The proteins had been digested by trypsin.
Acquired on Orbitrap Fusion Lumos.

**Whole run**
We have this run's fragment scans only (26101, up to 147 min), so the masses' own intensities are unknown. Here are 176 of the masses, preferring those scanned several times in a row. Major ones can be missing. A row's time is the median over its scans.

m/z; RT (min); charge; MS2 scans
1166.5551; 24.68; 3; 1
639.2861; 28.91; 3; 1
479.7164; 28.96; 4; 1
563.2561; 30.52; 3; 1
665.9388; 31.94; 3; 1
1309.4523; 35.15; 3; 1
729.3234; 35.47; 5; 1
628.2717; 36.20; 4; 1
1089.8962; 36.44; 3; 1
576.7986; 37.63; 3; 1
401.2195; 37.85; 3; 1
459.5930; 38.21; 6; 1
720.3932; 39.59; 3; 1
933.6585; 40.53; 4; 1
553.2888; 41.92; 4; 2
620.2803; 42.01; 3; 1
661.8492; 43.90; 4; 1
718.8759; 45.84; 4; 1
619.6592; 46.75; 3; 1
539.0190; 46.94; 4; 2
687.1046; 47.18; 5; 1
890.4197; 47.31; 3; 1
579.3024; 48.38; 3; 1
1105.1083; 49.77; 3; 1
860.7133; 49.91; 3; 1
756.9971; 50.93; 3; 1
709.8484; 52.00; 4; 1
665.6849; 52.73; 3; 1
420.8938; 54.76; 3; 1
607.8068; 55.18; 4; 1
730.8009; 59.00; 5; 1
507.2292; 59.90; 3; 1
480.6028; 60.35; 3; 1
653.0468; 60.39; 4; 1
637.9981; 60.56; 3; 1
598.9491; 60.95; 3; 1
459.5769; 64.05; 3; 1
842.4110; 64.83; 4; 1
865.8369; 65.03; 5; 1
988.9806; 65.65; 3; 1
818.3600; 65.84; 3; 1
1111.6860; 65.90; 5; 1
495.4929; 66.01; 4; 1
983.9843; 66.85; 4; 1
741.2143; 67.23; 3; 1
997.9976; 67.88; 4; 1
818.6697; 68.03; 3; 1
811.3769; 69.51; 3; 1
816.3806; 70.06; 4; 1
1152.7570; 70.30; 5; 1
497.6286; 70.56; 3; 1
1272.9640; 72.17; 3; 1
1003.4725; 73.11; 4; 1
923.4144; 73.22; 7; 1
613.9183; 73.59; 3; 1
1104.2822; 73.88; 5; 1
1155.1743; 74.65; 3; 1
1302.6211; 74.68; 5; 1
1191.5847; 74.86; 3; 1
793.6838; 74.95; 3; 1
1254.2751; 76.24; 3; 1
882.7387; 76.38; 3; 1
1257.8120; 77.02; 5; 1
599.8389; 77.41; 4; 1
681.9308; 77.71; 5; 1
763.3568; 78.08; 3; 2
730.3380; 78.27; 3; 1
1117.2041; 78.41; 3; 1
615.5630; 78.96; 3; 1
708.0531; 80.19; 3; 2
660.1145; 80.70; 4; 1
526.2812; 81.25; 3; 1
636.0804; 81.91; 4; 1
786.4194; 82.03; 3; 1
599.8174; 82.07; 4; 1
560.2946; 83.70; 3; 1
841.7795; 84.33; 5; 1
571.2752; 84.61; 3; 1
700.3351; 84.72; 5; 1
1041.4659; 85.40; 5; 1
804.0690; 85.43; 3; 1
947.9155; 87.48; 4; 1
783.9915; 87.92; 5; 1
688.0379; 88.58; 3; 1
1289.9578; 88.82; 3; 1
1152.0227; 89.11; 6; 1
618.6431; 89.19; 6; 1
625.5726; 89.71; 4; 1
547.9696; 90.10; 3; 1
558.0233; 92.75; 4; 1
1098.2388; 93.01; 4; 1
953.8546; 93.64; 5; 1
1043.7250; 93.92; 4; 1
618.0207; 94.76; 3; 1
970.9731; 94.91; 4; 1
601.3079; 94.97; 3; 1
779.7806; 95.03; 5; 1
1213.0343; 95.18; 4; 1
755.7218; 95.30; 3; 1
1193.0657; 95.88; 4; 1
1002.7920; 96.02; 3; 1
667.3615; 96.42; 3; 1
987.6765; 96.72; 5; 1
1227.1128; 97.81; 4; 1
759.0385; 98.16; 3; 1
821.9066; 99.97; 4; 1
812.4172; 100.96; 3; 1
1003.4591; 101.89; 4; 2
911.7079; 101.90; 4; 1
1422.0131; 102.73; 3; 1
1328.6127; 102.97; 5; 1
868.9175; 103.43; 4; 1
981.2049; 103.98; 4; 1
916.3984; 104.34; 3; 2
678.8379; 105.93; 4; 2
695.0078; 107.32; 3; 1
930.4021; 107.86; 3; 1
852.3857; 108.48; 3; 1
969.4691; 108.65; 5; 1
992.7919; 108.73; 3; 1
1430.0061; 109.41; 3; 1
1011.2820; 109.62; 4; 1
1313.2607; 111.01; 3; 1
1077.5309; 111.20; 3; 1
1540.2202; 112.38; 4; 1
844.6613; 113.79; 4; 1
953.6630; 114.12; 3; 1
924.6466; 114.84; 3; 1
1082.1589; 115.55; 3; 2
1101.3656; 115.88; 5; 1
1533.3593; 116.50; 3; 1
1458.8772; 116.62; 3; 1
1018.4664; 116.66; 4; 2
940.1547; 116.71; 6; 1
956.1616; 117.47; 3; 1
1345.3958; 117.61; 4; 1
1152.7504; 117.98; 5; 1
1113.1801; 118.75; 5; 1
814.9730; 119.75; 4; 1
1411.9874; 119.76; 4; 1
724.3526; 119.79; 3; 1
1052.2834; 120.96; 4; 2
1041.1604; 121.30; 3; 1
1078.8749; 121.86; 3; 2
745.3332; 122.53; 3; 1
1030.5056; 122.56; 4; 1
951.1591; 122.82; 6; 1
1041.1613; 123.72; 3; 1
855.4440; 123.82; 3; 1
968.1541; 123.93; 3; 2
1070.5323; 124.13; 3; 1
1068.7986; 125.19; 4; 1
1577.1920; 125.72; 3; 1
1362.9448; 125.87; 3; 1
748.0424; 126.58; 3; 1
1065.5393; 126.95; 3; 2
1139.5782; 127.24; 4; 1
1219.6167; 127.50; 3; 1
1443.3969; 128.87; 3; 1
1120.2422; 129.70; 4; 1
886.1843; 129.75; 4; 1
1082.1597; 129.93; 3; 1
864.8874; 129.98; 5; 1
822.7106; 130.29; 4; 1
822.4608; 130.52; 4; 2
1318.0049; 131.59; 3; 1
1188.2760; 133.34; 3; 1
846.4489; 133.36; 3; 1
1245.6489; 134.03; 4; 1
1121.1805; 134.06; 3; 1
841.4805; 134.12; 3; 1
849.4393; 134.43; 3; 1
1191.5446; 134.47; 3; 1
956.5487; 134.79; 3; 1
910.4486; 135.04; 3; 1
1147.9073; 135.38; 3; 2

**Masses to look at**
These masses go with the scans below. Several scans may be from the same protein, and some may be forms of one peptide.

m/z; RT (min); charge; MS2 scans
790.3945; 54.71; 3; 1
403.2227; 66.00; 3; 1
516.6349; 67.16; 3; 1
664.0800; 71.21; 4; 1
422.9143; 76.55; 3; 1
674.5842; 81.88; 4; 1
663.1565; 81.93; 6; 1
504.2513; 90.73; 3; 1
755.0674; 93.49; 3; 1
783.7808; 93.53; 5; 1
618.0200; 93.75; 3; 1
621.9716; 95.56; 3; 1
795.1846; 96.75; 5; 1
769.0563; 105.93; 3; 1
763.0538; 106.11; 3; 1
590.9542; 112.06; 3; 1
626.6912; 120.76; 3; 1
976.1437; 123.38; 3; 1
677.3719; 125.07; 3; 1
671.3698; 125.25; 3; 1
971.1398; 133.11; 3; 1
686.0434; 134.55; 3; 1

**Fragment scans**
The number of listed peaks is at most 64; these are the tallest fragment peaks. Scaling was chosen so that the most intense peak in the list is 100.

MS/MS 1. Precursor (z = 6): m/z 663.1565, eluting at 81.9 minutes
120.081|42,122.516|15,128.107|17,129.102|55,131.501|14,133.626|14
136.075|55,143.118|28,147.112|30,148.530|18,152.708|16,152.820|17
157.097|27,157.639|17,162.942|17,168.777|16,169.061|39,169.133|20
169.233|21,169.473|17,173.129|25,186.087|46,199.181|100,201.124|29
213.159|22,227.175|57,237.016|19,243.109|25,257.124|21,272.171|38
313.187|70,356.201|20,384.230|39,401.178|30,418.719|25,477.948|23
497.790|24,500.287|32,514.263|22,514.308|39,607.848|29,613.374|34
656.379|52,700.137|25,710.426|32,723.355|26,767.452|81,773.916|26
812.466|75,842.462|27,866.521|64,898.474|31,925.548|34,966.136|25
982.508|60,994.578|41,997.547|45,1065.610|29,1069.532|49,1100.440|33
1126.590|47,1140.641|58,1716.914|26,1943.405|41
Shortlist:
* IIFPSTSEVYGM(ox)C(cam)SDK(ac)YFDEDHSNLIVGPVNKPR selected as M+1, probability 40%
* IIFPSTSEVYGM(ox)C(cam)SDK(ac)YFDEDHSN(deam)LIVGPVNKPR, probability 10%
Deamidation and a 13C precursor both add about 1 Da.
Annotated peaks, taking the likeliest candidate:
  272.171 y2
  514.308 y4
  613.374 y5
  710.426 y6
  767.452 y7
  384.230 y7 2+
  866.521 y8
  227.175 b2
  199.181 a2
  120.081 imm. F
  136.075 imm. Y
  143.118 imm. K(ac)

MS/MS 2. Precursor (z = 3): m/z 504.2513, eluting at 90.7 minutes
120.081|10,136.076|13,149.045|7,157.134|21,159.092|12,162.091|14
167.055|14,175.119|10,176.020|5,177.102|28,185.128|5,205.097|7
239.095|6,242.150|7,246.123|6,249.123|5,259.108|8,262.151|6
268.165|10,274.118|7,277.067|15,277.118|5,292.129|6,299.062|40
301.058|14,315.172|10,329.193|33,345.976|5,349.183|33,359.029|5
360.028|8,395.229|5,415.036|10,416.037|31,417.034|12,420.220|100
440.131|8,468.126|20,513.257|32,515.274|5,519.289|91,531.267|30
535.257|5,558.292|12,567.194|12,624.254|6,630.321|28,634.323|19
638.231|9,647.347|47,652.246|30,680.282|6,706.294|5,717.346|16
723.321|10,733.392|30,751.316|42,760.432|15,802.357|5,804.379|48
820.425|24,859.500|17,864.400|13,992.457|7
Shortlist: no confident match

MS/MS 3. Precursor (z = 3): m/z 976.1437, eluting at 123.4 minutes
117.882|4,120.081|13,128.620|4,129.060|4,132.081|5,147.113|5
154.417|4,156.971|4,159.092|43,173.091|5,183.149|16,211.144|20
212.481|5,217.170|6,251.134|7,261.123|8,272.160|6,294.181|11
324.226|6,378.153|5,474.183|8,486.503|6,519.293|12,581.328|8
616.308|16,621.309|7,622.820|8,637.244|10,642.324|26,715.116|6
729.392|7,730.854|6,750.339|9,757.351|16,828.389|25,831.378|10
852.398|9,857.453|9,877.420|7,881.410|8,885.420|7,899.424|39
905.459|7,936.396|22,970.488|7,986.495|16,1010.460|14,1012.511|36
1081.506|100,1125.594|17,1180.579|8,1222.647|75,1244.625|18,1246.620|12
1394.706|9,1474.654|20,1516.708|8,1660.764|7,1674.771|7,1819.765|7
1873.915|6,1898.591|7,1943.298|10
Shortlist:
* TAED(cam)YLGEPVTEAVITVPAYFNDAQR, probability 15%
* TAE(cam)DYLGEPVTEAVITVPAYFNDAQR, probability 15%
* (cam)-TAEDYLGEPVTEAVITVPAYFNDAQR, probability 10%
The peaks do not settle the modification site.
Annotated peaks, taking the likeliest candidate:
  1081.506 y9
  1180.579 y10
  1394.706 y12
  173.091 b2
  474.183 b4
  637.244 b5
  750.339 b6
  936.396 b8
  120.081 imm. F

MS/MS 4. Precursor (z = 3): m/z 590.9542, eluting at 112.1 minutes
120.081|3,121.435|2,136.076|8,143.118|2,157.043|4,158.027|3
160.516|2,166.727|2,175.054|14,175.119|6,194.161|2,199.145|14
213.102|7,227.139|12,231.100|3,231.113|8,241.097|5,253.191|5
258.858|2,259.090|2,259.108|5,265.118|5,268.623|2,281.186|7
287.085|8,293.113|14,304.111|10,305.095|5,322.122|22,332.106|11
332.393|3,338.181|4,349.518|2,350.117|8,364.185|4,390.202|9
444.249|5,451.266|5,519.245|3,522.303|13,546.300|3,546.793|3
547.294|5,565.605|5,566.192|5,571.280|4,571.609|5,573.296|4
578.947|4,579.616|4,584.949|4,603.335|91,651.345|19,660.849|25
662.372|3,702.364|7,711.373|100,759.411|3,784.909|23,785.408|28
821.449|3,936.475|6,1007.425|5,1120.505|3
Shortlist:
* (ac)-C(cam)FTDIRDGIEALYR, probability 90%
Annotated peaks:
  175.119 y1
  338.181 y2
  451.266 y3
  522.303 y4
  651.345 y5
  821.449 y7
  936.475 y8
  546.793 y9 2+
  603.335 y10 2+
  660.849 y11 2+
  711.373 y12 2+
  784.909 y13 2+
  350.117 b2
  566.192 b4
  1007.425 b8
  1120.505 b9
  702.364 y12-H2O 2+
  332.106 b2-H2O
  175.054 a1
  322.122 a2
  584.949 precursor-H2O 3+
  120.081 imm. F
  136.076 imm. Y
  785.408 y13 2+ iso1

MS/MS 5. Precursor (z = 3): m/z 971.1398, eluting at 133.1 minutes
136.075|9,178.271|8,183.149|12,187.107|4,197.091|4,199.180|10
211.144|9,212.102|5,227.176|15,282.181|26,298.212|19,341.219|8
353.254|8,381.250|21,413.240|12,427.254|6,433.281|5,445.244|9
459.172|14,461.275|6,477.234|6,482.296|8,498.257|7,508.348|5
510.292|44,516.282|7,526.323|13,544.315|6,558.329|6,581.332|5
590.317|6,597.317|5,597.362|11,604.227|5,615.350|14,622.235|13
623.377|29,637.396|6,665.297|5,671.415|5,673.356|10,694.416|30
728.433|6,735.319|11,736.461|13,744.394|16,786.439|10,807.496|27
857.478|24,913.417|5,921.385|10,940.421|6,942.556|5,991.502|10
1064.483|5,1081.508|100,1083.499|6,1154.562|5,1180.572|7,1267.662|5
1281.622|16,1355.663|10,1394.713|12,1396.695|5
Shortlist:
* (ac)-TAEDYLGEPVTEAVITVPAYFNDAQR, probability 40%
Annotated peaks:
  913.417 y7
  1081.508 y9
  1180.572 y10
  1281.622 y11
  1394.713 y12
  459.172 b4
  622.235 b5
  735.319 b6
  921.385 b8
  1064.483 y9-NH3
  197.091 b2-H2O
  604.227 b5-H2O
  187.107 a2
  413.240 int(EAVI)
  498.257 int(PVTEA)
  136.075 imm. Y

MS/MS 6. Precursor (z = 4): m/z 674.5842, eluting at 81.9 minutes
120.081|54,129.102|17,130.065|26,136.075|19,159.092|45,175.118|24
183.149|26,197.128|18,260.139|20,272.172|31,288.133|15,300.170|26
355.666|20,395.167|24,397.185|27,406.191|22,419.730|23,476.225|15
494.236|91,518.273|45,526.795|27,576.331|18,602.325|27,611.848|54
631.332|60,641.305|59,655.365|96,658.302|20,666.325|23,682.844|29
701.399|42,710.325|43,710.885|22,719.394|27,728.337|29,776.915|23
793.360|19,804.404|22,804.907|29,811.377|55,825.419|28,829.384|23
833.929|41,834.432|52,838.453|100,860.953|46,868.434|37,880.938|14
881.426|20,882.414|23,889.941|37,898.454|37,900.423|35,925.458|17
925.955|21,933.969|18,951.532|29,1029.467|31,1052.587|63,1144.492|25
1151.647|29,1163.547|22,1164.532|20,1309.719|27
Shortlist:
* (ac)-HSQVFSTAEDNQSAVTIHVLQGER, probability 50%
Annotated peaks:
  175.118 y1
  602.325 y5
  701.399 y6
  838.453 y7
  419.730 y7 2+
  951.532 y8
  1052.587 y9
  526.795 y9 2+
  1151.647 y10
  576.331 y10 2+
  611.848 y11 2+
  1309.719 y12
  655.365 y12 2+
  719.394 y13 2+
  833.929 y15 2+
  898.454 y16 2+
  933.969 y17 2+
  395.167 b3
  494.236 b4
  641.305 b5
  728.337 b6
  829.384 b7
  900.423 b8
  1029.467 b9
  1144.492 b10
  710.885 y13-NH3 2+
  825.419 y15-NH3 2+
  889.941 y16-NH3 2+
  925.458 y17-NH3 2+
  476.225 b4-H2O
  710.325 b6-H2O
  355.666 b6-H2O 2+
  811.377 b7-H2O
  406.191 b7-H2O 2+
  882.414 b8-H2O
  120.081 imm. F
  834.432 y15 2+ iso1
  925.955 y17-NH3 2+ iso1

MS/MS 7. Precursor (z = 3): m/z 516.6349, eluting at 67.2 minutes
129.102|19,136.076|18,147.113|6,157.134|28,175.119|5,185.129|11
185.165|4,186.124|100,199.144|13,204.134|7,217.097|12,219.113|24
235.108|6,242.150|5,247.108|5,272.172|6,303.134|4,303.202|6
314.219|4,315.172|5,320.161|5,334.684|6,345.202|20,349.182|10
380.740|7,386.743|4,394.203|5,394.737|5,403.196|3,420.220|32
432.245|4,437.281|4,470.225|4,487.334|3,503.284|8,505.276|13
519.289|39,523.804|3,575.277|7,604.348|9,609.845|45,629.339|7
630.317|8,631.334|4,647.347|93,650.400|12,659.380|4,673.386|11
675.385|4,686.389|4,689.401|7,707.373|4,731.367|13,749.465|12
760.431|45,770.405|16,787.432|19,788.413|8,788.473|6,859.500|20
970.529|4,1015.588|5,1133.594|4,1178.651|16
Shortlist: no confident match

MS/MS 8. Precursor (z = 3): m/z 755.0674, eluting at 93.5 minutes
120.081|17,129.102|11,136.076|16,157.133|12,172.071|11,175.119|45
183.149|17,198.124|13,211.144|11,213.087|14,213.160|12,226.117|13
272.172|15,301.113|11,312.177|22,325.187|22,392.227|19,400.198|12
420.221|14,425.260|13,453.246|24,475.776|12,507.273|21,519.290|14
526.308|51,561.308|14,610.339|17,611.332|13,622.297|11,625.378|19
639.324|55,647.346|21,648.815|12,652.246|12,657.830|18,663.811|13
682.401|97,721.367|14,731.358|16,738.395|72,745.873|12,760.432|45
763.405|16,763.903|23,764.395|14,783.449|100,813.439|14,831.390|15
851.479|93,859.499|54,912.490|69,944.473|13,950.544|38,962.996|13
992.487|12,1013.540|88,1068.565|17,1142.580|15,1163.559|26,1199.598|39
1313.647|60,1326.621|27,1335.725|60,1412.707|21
Shortlist:
* (cam)-APLNWVLVNGETETGVTLHR, probability 60%
Annotated peaks:
  175.119 y1
  312.177 y2
  425.260 y3
  526.308 y4
  625.378 y5
  682.401 y6
  783.449 y7
  392.227 y7 2+
  912.490 y8
  1013.540 y9
  507.273 y9 2+
  1142.580 y10
  1199.598 y11
  1313.647 y12
  1412.707 y13
  763.405 y14 2+
  962.996 y17 2+
  226.117 b2
  453.246 b4
  639.324 b5
  738.395 b6
  851.479 b7
  950.544 b8
  648.815 y12-NH3 2+
  622.297 b5-NH3
  721.367 b6-NH3
  198.124 a2
  611.332 a5
  172.071 int(NG)
  183.149 int(PL-CO)
  211.144 int(PL)
  213.160 int(VL)
  301.113 int(NGE)
  325.187 int(PLN)
  400.198 int(NWV)
  610.339 int(PLNWV)
  763.903 y14 2+ iso1

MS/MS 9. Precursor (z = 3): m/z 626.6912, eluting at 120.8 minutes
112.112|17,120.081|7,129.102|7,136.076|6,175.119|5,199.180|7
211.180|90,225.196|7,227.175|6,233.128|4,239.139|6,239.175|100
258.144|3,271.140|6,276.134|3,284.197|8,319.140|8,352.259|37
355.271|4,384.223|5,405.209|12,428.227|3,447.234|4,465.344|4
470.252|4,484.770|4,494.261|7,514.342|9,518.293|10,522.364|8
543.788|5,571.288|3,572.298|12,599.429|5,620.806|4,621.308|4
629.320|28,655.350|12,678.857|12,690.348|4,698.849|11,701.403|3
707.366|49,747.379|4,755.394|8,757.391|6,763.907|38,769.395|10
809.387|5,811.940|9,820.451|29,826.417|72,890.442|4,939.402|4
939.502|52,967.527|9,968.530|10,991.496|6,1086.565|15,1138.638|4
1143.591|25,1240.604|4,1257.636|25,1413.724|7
Shortlist:
* (+26)-VLILGVNGFIGNHLTER, probability 85%
Annotated peaks:
  175.119 y1
  405.209 y3
  518.293 y4
  655.350 y5
  769.395 y6
  826.417 y7
  939.502 y8
  470.252 y8 2+
  1086.565 y9
  543.788 y9 2+
  1143.591 y10
  572.298 y10 2+
  1257.636 y11
  629.320 y11 2+
  678.857 y12 2+
  1413.724 y13
  707.366 y13 2+
  763.907 y14 2+
  820.451 y15 2+
  239.175 b2
  352.259 b3
  465.344 b4
  522.364 b5
  809.387 y7-NH3
  1240.604 y11-NH3
  620.806 y11-NH3 2+
  698.849 y13-NH3 2+
  755.394 y14-NH3 2+
  811.940 y15-NH3 2+
  211.180 a2
  199.180 int(LI-CO)
  227.175 int(LI)
  271.140 int(GVN)
  284.197 int(ILG)
  319.140 int(NGF)
  384.223 int(LGVN)
  120.081 imm. F
  621.308 y11-NH3 2+ iso1

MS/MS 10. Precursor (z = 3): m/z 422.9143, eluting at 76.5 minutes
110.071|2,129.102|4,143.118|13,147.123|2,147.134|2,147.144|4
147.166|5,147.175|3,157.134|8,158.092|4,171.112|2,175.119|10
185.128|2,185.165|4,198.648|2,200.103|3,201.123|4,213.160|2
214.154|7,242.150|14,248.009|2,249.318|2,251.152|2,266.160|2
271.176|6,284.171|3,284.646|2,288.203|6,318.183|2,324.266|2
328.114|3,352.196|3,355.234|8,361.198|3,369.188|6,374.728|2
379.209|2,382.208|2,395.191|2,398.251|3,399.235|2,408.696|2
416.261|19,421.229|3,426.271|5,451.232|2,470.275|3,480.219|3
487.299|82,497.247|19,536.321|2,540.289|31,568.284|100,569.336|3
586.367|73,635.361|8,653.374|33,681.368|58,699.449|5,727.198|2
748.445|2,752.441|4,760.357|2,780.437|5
Shortlist:
* (+26)-RADAGAIVAQLR, probability 80%
Annotated peaks:
  175.119 y1
  288.203 y2
  416.261 y3
  487.299 y4
  586.367 y5
  699.449 y6
  369.188 b3
  497.247 b5
  568.284 b6
  284.646 b6 2+
  681.368 b7
  780.437 b8
  158.092 y1-NH3
  271.176 y2-NH3
  398.251 y3-H2O
  399.235 y3-NH3
  470.275 y4-NH3
  569.336 y5-NH3
  480.219 b5-NH3
  382.208 b8-NH3 2+
  540.289 a6
  653.374 a7
  752.441 a8
  143.118 int(VA-CO)
  157.134 int(AI-CO)
  171.112 int(VA)
  185.128 int(AI)
  185.165 int(IV-CO)
  200.103 int(AQ)
  213.160 int(IV)
  214.154 int(QL-CO)
  242.150 int(QL)
  355.234 int(AIVA)

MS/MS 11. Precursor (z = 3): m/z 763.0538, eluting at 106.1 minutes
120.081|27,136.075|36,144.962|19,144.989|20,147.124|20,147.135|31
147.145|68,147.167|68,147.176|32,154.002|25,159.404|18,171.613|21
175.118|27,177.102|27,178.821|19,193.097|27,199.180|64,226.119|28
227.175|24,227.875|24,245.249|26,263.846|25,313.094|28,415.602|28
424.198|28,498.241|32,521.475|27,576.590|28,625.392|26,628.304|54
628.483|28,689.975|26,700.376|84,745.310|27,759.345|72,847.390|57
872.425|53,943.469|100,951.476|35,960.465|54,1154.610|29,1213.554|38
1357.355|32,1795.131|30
Shortlist:
* IIGIDLGTTNSC(cam)VAIMD(-h2o)GTTPR, probability 15%
* IIGIDLGTTNSC(cam)VAIMDGT(-h2o)TPR, probability 10%
* IIGIDLGTTNSC(cam)VAIMDGTT(-h2o)PR, probability 10%
The peaks do not settle the modification site.
Annotated peaks, taking the likeliest candidate:
  175.118 y1
  628.304 y6
  759.345 y7
  872.425 y8
  943.469 y9
  227.175 b2
  625.392 b6
  199.180 a2

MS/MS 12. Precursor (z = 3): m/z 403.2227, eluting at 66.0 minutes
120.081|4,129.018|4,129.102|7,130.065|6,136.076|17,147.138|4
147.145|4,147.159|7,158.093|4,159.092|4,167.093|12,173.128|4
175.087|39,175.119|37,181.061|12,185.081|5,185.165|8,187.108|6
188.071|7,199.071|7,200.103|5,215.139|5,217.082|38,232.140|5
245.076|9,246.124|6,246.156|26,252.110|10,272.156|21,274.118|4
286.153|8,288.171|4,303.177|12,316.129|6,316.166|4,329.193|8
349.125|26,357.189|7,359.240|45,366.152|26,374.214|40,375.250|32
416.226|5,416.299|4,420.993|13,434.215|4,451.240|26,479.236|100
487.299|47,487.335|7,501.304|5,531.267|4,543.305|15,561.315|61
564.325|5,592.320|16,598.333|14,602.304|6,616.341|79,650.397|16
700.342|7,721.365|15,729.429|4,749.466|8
Shortlist:
* H(cam)GNILEIAQR, probability 35%
* (cam)-HGNILEIAQR, probability 35%
The peaks do not settle the modification site.
Annotated peaks, taking the likeliest candidate:
  175.119 y1
  303.177 y2
  374.214 y3
  487.299 y4
  616.341 y5
  729.429 y6
  252.110 b2
  366.152 b3
  479.236 b4
  592.320 b5
  721.365 b6
  158.093 y1-NH3
  286.153 y2-NH3
  357.189 y3-NH3
  598.333 y5-H2O
  349.125 b3-NH3
  167.093 a1
  451.240 a4
  564.325 a5
  200.103 int(AQ)

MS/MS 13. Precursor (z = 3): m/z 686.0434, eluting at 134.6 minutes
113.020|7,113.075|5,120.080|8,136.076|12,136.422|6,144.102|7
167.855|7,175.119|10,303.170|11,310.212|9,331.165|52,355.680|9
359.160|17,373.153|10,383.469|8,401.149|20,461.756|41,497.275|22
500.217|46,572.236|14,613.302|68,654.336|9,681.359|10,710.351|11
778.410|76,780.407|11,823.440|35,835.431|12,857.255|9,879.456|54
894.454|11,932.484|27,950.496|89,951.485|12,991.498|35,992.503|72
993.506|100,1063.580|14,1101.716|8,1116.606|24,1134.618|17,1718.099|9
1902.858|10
Shortlist:
* (+26)-C(cam)DVVLPLVAIATPIEYTR, probability 55%
Annotated peaks:
  175.119 y1
  681.359 y5
  778.410 y6
  879.456 y7
  950.496 y8
  1063.580 y9
  1134.618 y10
  401.149 b3
  500.217 b4
  613.302 b5
  710.351 b6
  823.440 b7
  932.484 y8-H2O
  1116.606 y10-H2O
  373.153 a3
  310.212 int(VLP)
  136.076 imm. Y

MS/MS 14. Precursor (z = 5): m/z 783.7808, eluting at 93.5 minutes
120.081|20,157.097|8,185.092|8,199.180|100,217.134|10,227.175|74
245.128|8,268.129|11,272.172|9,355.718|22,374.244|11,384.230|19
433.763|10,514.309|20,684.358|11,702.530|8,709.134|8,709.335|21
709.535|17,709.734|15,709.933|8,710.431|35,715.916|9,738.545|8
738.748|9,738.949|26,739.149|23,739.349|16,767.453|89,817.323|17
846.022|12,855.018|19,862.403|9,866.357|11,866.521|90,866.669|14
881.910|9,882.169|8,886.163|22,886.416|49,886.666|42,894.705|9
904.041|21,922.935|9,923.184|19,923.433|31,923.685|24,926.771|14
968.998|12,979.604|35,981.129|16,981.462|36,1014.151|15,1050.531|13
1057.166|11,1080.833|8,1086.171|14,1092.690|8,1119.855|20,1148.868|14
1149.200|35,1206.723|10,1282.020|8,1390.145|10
Shortlist:
* IIFPSTSEVYGMC(cam)SDKYFDEDHSNLIVGPVNKPR, probability 99%
Annotated peaks:
  272.172 y2
  514.309 y4
  710.431 y6
  355.718 y6 2+
  767.453 y7
  384.230 y7 2+
  866.521 y8
  433.763 y8 2+
  979.604 y9
  1092.690 y10
  1206.723 y11
  715.916 y13 2+
  968.998 y17 2+
  1050.531 y18 2+
  926.771 y24 3+
  981.129 y25 3+
  1014.151 y26 3+
  1057.166 y27 3+
  1086.171 y28 3+
  1119.855 y29 3+
  1148.868 y30 3+
  709.134 y31 5+
  738.545 y32 5+
  227.175 b2
  374.244 b3
  199.180 a2
  157.097 int(VG)
  185.092 int(PS)
  217.134 int(FP-CO)
  245.128 int(FP)
  120.081 imm. F
  709.335 y31 5+ iso1
  709.535 y31 5+ iso2
  709.734 y31 5+ iso3
  738.748 y32 5+ iso1
  738.949 y32 5+ iso2
  739.149 y32 5+ iso3
  981.462 y25 3+ iso1
  1149.200 y30 3+ iso1

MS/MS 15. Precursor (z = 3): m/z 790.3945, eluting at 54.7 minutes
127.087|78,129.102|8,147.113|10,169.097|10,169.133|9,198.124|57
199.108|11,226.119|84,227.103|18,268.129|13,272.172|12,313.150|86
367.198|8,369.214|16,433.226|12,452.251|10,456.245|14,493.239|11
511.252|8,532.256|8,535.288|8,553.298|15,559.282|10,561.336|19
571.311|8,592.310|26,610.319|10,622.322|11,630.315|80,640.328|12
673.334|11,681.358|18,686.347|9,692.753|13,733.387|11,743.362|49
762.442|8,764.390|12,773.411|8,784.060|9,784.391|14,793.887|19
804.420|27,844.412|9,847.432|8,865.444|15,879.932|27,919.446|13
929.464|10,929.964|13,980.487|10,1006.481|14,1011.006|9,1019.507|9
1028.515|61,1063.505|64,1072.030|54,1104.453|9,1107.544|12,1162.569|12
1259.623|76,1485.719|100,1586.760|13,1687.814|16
Shortlist: unknown

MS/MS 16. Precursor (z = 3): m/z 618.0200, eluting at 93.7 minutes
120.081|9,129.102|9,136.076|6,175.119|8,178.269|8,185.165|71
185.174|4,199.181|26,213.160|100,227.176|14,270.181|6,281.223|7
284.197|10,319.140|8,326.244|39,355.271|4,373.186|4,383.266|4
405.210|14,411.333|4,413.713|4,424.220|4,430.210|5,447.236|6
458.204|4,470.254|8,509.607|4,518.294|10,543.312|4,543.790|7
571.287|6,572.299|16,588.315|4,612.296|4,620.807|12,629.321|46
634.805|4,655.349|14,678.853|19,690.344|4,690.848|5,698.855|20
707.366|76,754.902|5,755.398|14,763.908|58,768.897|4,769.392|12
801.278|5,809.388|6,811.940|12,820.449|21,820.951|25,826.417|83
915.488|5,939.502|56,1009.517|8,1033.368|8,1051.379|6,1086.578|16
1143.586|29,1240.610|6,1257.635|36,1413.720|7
Against scan 9, the neutral mass is about 26.01 Da lighter. The peaks in common include that scan's y10 2+, y11, y11 2+, y12 2+, y13, y13 2+, y14 2+ and y15 2+. Moved by the same mass: scan 9's b2 to 213.160, b3 to 326.244.
Shortlist:
* VLILGVNGFIGNHLTER, probability 99%
Annotated peaks:
  175.119 y1
  405.210 y3
  518.294 y4
  655.349 y5
  769.392 y6
  826.417 y7
  413.713 y7 2+
  939.502 y8
  470.254 y8 2+
  1086.578 y9
  543.790 y9 2+
  1143.586 y10
  572.299 y10 2+
  1257.635 y11
  629.321 y11 2+
  678.853 y12 2+
  1413.720 y13
  707.366 y13 2+
  763.908 y14 2+
  509.607 y14 3+
  820.449 y15 2+
  213.160 b2
  326.244 b3
  809.388 y7-NH3
  1240.610 y11-NH3
  620.807 y11-NH3 2+
  698.855 y13-NH3 2+
  754.902 y14-H2O 2+
  755.398 y14-NH3 2+
  811.940 y15-NH3 2+
  185.165 a2
  199.181 int(LI-CO)
  227.176 int(LI)
  270.181 int(LGV)
  284.197 int(ILG)
  319.140 int(NGF)
  383.266 int(ILGV)
  120.081 imm. F
  820.951 y15 2+ iso1

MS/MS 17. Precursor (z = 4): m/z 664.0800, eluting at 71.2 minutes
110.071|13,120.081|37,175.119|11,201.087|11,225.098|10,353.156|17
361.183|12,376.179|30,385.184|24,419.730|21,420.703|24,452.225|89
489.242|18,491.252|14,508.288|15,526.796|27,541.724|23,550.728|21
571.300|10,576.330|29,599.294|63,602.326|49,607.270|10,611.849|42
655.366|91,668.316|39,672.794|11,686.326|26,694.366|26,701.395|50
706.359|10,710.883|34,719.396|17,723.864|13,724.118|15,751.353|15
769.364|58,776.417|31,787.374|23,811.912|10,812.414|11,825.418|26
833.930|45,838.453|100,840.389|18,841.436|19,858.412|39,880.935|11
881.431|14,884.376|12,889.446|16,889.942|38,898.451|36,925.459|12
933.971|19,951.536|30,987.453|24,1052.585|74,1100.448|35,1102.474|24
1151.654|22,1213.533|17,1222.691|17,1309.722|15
Shortlist:
* HSQVFSTAEDNQSAVTIHVLQGER, probability 99%
Annotated peaks:
  175.119 y1
  361.183 y3
  489.242 y4
  602.326 y5
  701.395 y6
  838.453 y7
  419.730 y7 2+
  951.536 y8
  1052.585 y9
  526.796 y9 2+
  1151.654 y10
  576.330 y10 2+
  1222.691 y11
  611.849 y11 2+
  1309.722 y12
  655.366 y12 2+
  719.396 y13 2+
  776.417 y14 2+
  833.930 y15 2+
  898.451 y16 2+
  933.971 y17 2+
  225.098 b2
  353.156 b3
  452.225 b4
  599.294 b5
  686.326 b6
  787.374 b7
  858.412 b8
  987.453 b9
  1102.474 b10
  672.794 b12 2+
  710.883 y13-NH3 2+
  825.418 y15-NH3 2+
  889.446 y16-H2O 2+
  889.942 y16-NH3 2+
  925.459 y17-NH3 2+
  668.316 b6-H2O
  769.364 b7-H2O
  385.184 b7-H2O 2+
  420.703 b8-H2O 2+
  571.300 a5
  201.087 int(AE)
  110.071 imm. H
  120.081 imm. F

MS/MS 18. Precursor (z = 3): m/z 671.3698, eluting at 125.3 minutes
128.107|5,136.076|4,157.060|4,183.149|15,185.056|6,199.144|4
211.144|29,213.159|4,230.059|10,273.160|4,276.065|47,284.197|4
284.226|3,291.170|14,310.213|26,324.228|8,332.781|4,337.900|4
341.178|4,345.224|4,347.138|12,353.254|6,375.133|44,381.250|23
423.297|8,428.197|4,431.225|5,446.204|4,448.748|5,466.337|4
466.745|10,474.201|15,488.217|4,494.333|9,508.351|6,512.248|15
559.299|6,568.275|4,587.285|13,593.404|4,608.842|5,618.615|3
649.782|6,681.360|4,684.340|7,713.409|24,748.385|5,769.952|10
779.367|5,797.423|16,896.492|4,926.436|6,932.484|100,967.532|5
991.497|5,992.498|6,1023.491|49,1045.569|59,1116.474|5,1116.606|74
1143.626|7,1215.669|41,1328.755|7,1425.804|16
Shortlist:
* C(cam)DVVLPLVAIAT(-h2o)PIEYTR, probability 85%
Annotated peaks:
  568.275 y4
  681.360 y5
  341.178 y5 2+
  431.225 y7 2+
  932.484 y8
  466.745 y8 2+
  1045.569 y9
  1116.606 y10
  1215.669 y11
  1328.755 y12
  1425.804 y13
  713.409 y13 2+
  769.952 y14 2+
  276.065 b2
  375.133 b3
  474.201 b4
  587.285 b5
  684.340 b6
  797.423 b7
  896.492 b8
  967.532 b9
  347.138 a3
  446.204 a4
  183.149 int(LP-CO)
  199.144 int(VV)
  211.144 int(LP)
  213.159 int(VL)
  284.197 int(LVA)
  310.213 int(VLP)
  324.228 int(LPL)
  381.250 int(PLVA)
  423.297 int(VLPL)
  494.333 int(PLVAI)
  136.076 imm. Y

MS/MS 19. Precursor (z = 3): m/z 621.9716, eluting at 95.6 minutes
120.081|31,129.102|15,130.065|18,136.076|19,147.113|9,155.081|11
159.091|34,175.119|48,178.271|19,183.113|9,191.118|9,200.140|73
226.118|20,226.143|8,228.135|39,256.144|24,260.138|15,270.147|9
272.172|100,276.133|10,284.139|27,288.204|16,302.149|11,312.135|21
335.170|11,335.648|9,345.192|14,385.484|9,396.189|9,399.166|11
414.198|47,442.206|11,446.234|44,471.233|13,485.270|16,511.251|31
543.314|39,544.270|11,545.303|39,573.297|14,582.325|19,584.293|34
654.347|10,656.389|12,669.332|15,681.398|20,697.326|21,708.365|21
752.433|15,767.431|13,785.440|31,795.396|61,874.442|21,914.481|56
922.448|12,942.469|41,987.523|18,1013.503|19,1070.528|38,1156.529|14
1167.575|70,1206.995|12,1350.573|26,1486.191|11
Shortlist:
* (cam)-AVADPWPGAFSYVGNQK, probability 65%
Annotated peaks:
  147.113 y1
  446.234 y4
  545.303 y5
  708.365 y6
  795.396 y7
  942.469 y8
  1013.503 y9
  1070.528 y10
  1167.575 y11
  584.293 y11 2+
  228.135 b2
  414.198 b4
  511.251 b5
  697.326 b6
  922.448 b9
  1156.529 b11
  129.102 y1-H2O
  396.189 b4-H2O
  200.140 a2
  669.332 a6
  155.081 int(PG)
  226.118 int(PGA)
  256.144 int(PW-CO)
  276.133 int(GAF)
  284.139 int(PW)
  399.166 int(DPW)
  120.081 imm. F
  136.076 imm. Y
  159.091 imm. W

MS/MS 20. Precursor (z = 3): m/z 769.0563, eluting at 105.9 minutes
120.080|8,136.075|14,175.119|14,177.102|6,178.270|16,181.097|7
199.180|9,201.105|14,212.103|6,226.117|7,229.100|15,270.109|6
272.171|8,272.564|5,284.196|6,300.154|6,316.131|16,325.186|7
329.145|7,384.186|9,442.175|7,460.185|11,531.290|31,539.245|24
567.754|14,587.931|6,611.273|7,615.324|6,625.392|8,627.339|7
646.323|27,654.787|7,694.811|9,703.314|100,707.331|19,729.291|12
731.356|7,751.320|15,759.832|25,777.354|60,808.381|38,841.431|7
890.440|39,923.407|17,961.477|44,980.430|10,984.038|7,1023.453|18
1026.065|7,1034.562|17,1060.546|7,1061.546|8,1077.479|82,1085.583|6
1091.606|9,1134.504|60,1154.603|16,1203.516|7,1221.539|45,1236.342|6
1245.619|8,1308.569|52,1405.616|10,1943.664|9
Shortlist:
* IIGIDLGTTNSC(cam)VAIMDGTTPR, probability 99%
Annotated peaks:
  175.119 y1
  272.171 y2
  531.290 y5
  646.323 y6
  777.354 y7
  890.440 y8
  961.477 y9
  1060.546 y10
  731.356 y21 3+
  284.196 b3
  625.392 b6
  1085.583 b11
  1245.619 b12
  199.180 a2
  300.154 int(TTP)
  1061.546 y10 iso1

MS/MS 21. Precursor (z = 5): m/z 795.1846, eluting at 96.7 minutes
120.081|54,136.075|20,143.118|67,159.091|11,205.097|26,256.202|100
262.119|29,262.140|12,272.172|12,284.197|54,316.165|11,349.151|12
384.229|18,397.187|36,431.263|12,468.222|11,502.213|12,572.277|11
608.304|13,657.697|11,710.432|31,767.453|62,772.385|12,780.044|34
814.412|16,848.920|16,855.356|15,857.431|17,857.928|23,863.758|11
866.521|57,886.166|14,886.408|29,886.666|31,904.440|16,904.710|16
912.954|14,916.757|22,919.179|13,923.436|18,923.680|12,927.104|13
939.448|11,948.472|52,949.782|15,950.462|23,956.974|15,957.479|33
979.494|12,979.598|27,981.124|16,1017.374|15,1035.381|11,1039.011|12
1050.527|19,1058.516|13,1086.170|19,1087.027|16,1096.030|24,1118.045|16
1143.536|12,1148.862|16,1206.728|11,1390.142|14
Shortlist:
* (cam)-IIFPSTSEVYGMC(cam)SDKYFDEDHSNLIVGPVNKPR, probability 35%
Annotated peaks:
  272.172 y2
  710.432 y6
  767.453 y7
  384.229 y7 2+
  866.521 y8
  979.598 y9
  1206.728 y11
  1050.527 y18 2+
  981.124 y25 3+
  1086.170 y28 3+
  1148.862 y30 3+
  284.197 b2
  431.263 b3
  143.118 a1
  256.202 a2
  502.213 int(PSTSE)
  120.081 imm. F
  136.075 imm. Y

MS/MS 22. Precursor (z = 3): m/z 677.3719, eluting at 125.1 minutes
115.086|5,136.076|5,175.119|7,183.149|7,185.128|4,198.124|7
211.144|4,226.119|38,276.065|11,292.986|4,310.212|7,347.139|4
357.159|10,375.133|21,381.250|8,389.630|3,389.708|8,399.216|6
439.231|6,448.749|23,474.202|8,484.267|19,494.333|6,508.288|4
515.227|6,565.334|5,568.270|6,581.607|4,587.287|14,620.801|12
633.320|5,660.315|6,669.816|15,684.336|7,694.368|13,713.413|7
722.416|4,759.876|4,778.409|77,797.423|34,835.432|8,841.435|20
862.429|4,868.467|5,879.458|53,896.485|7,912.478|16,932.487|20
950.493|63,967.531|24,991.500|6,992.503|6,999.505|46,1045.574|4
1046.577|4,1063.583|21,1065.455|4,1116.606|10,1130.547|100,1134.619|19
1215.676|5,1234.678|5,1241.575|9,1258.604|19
Against scan 18, this peptide measures about 18.01 Da heavier. Shared peaks include that scan's b3, b4, b5, b6, b7, b8, b9 and y4. Shifted by that mass, divided by the ion's charge: that scan's y8 to 950.493, y9 to 1063.583, y10 to 1134.619, y13 2+ to 722.416.
Shortlist:
* C(cam)DVVLPLVAIATPIEYTR, probability 99%
Annotated peaks:
  175.119 y1
  439.231 y3
  568.270 y4
  778.409 y6
  389.708 y6 2+
  879.458 y7
  950.493 y8
  1063.583 y9
  1134.619 y10
  722.416 y13 2+
  276.065 b2
  375.133 b3
  474.202 b4
  587.287 b5
  684.336 b6
  797.423 b7
  896.485 b8
  967.531 b9
  862.429 y7-NH3
  932.487 y8-H2O
  1045.574 y9-H2O
  1116.606 y10-H2O
  1215.676 y11-H2O
  713.413 y13-H2O 2+
  1234.678 b12-H2O
  347.139 a3
  183.149 int(LP-CO)
  185.128 int(AI)
  211.144 int(LP)
  310.212 int(VLP)
  381.250 int(PLVA)
  494.333 int(PLVAI)
  136.076 imm. Y
  1046.577 y9-H2O iso1

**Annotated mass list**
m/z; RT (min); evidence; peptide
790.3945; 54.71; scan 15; unassigned
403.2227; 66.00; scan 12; H(cam)GNILEIAQR (only a guess)
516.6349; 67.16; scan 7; unassigned
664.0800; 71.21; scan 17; HSQVFSTAEDNQSAVTIHVLQGER
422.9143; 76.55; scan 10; (+26)-RADAGAIVAQLR (uncertain)
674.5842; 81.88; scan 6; (ac)-HSQVFSTAEDNQSAVTIHVLQGER (only a guess)
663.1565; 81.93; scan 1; IIFPSTSEVYGM(ox)C(cam)SDK(ac)YFDEDHSNLIVGPVNKPR selected as M+1 (only a guess)
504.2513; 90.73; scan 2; unassigned
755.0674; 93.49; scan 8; (cam)-APLNWVLVNGETETGVTLHR (uncertain)
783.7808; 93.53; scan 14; IIFPSTSEVYGMC(cam)SDKYFDEDHSNLIVGPVNKPR
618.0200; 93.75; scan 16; VLILGVNGFIGNHLTER
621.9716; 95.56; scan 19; (cam)-AVADPWPGAFSYVGNQK (uncertain)
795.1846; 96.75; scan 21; (cam)-IIFPSTSEVYGMC(cam)SDKYFDEDHSNLIVGPVNKPR (only a guess)
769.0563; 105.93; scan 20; IIGIDLGTTNSC(cam)VAIMDGTTPR
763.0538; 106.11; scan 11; IIGIDLGTTNSC(cam)VAIMD(-h2o)GTTPR (only a guess)
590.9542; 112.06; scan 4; (ac)-C(cam)FTDIRDGIEALYR
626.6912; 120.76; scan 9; (+26)-VLILGVNGFIGNHLTER
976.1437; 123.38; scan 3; TAED(cam)YLGEPVTEAVITVPAYFNDAQR (only a guess)
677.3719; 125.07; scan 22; C(cam)DVVLPLVAIATPIEYTR
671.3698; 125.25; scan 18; C(cam)DVVLPLVAIAT(-h2o)PIEYTR
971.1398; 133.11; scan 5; (ac)-TAEDYLGEPVTEAVITVPAYFNDAQR (only a guess)
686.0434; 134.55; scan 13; (+26)-C(cam)DVVLPLVAIATPIEYTR (uncertain)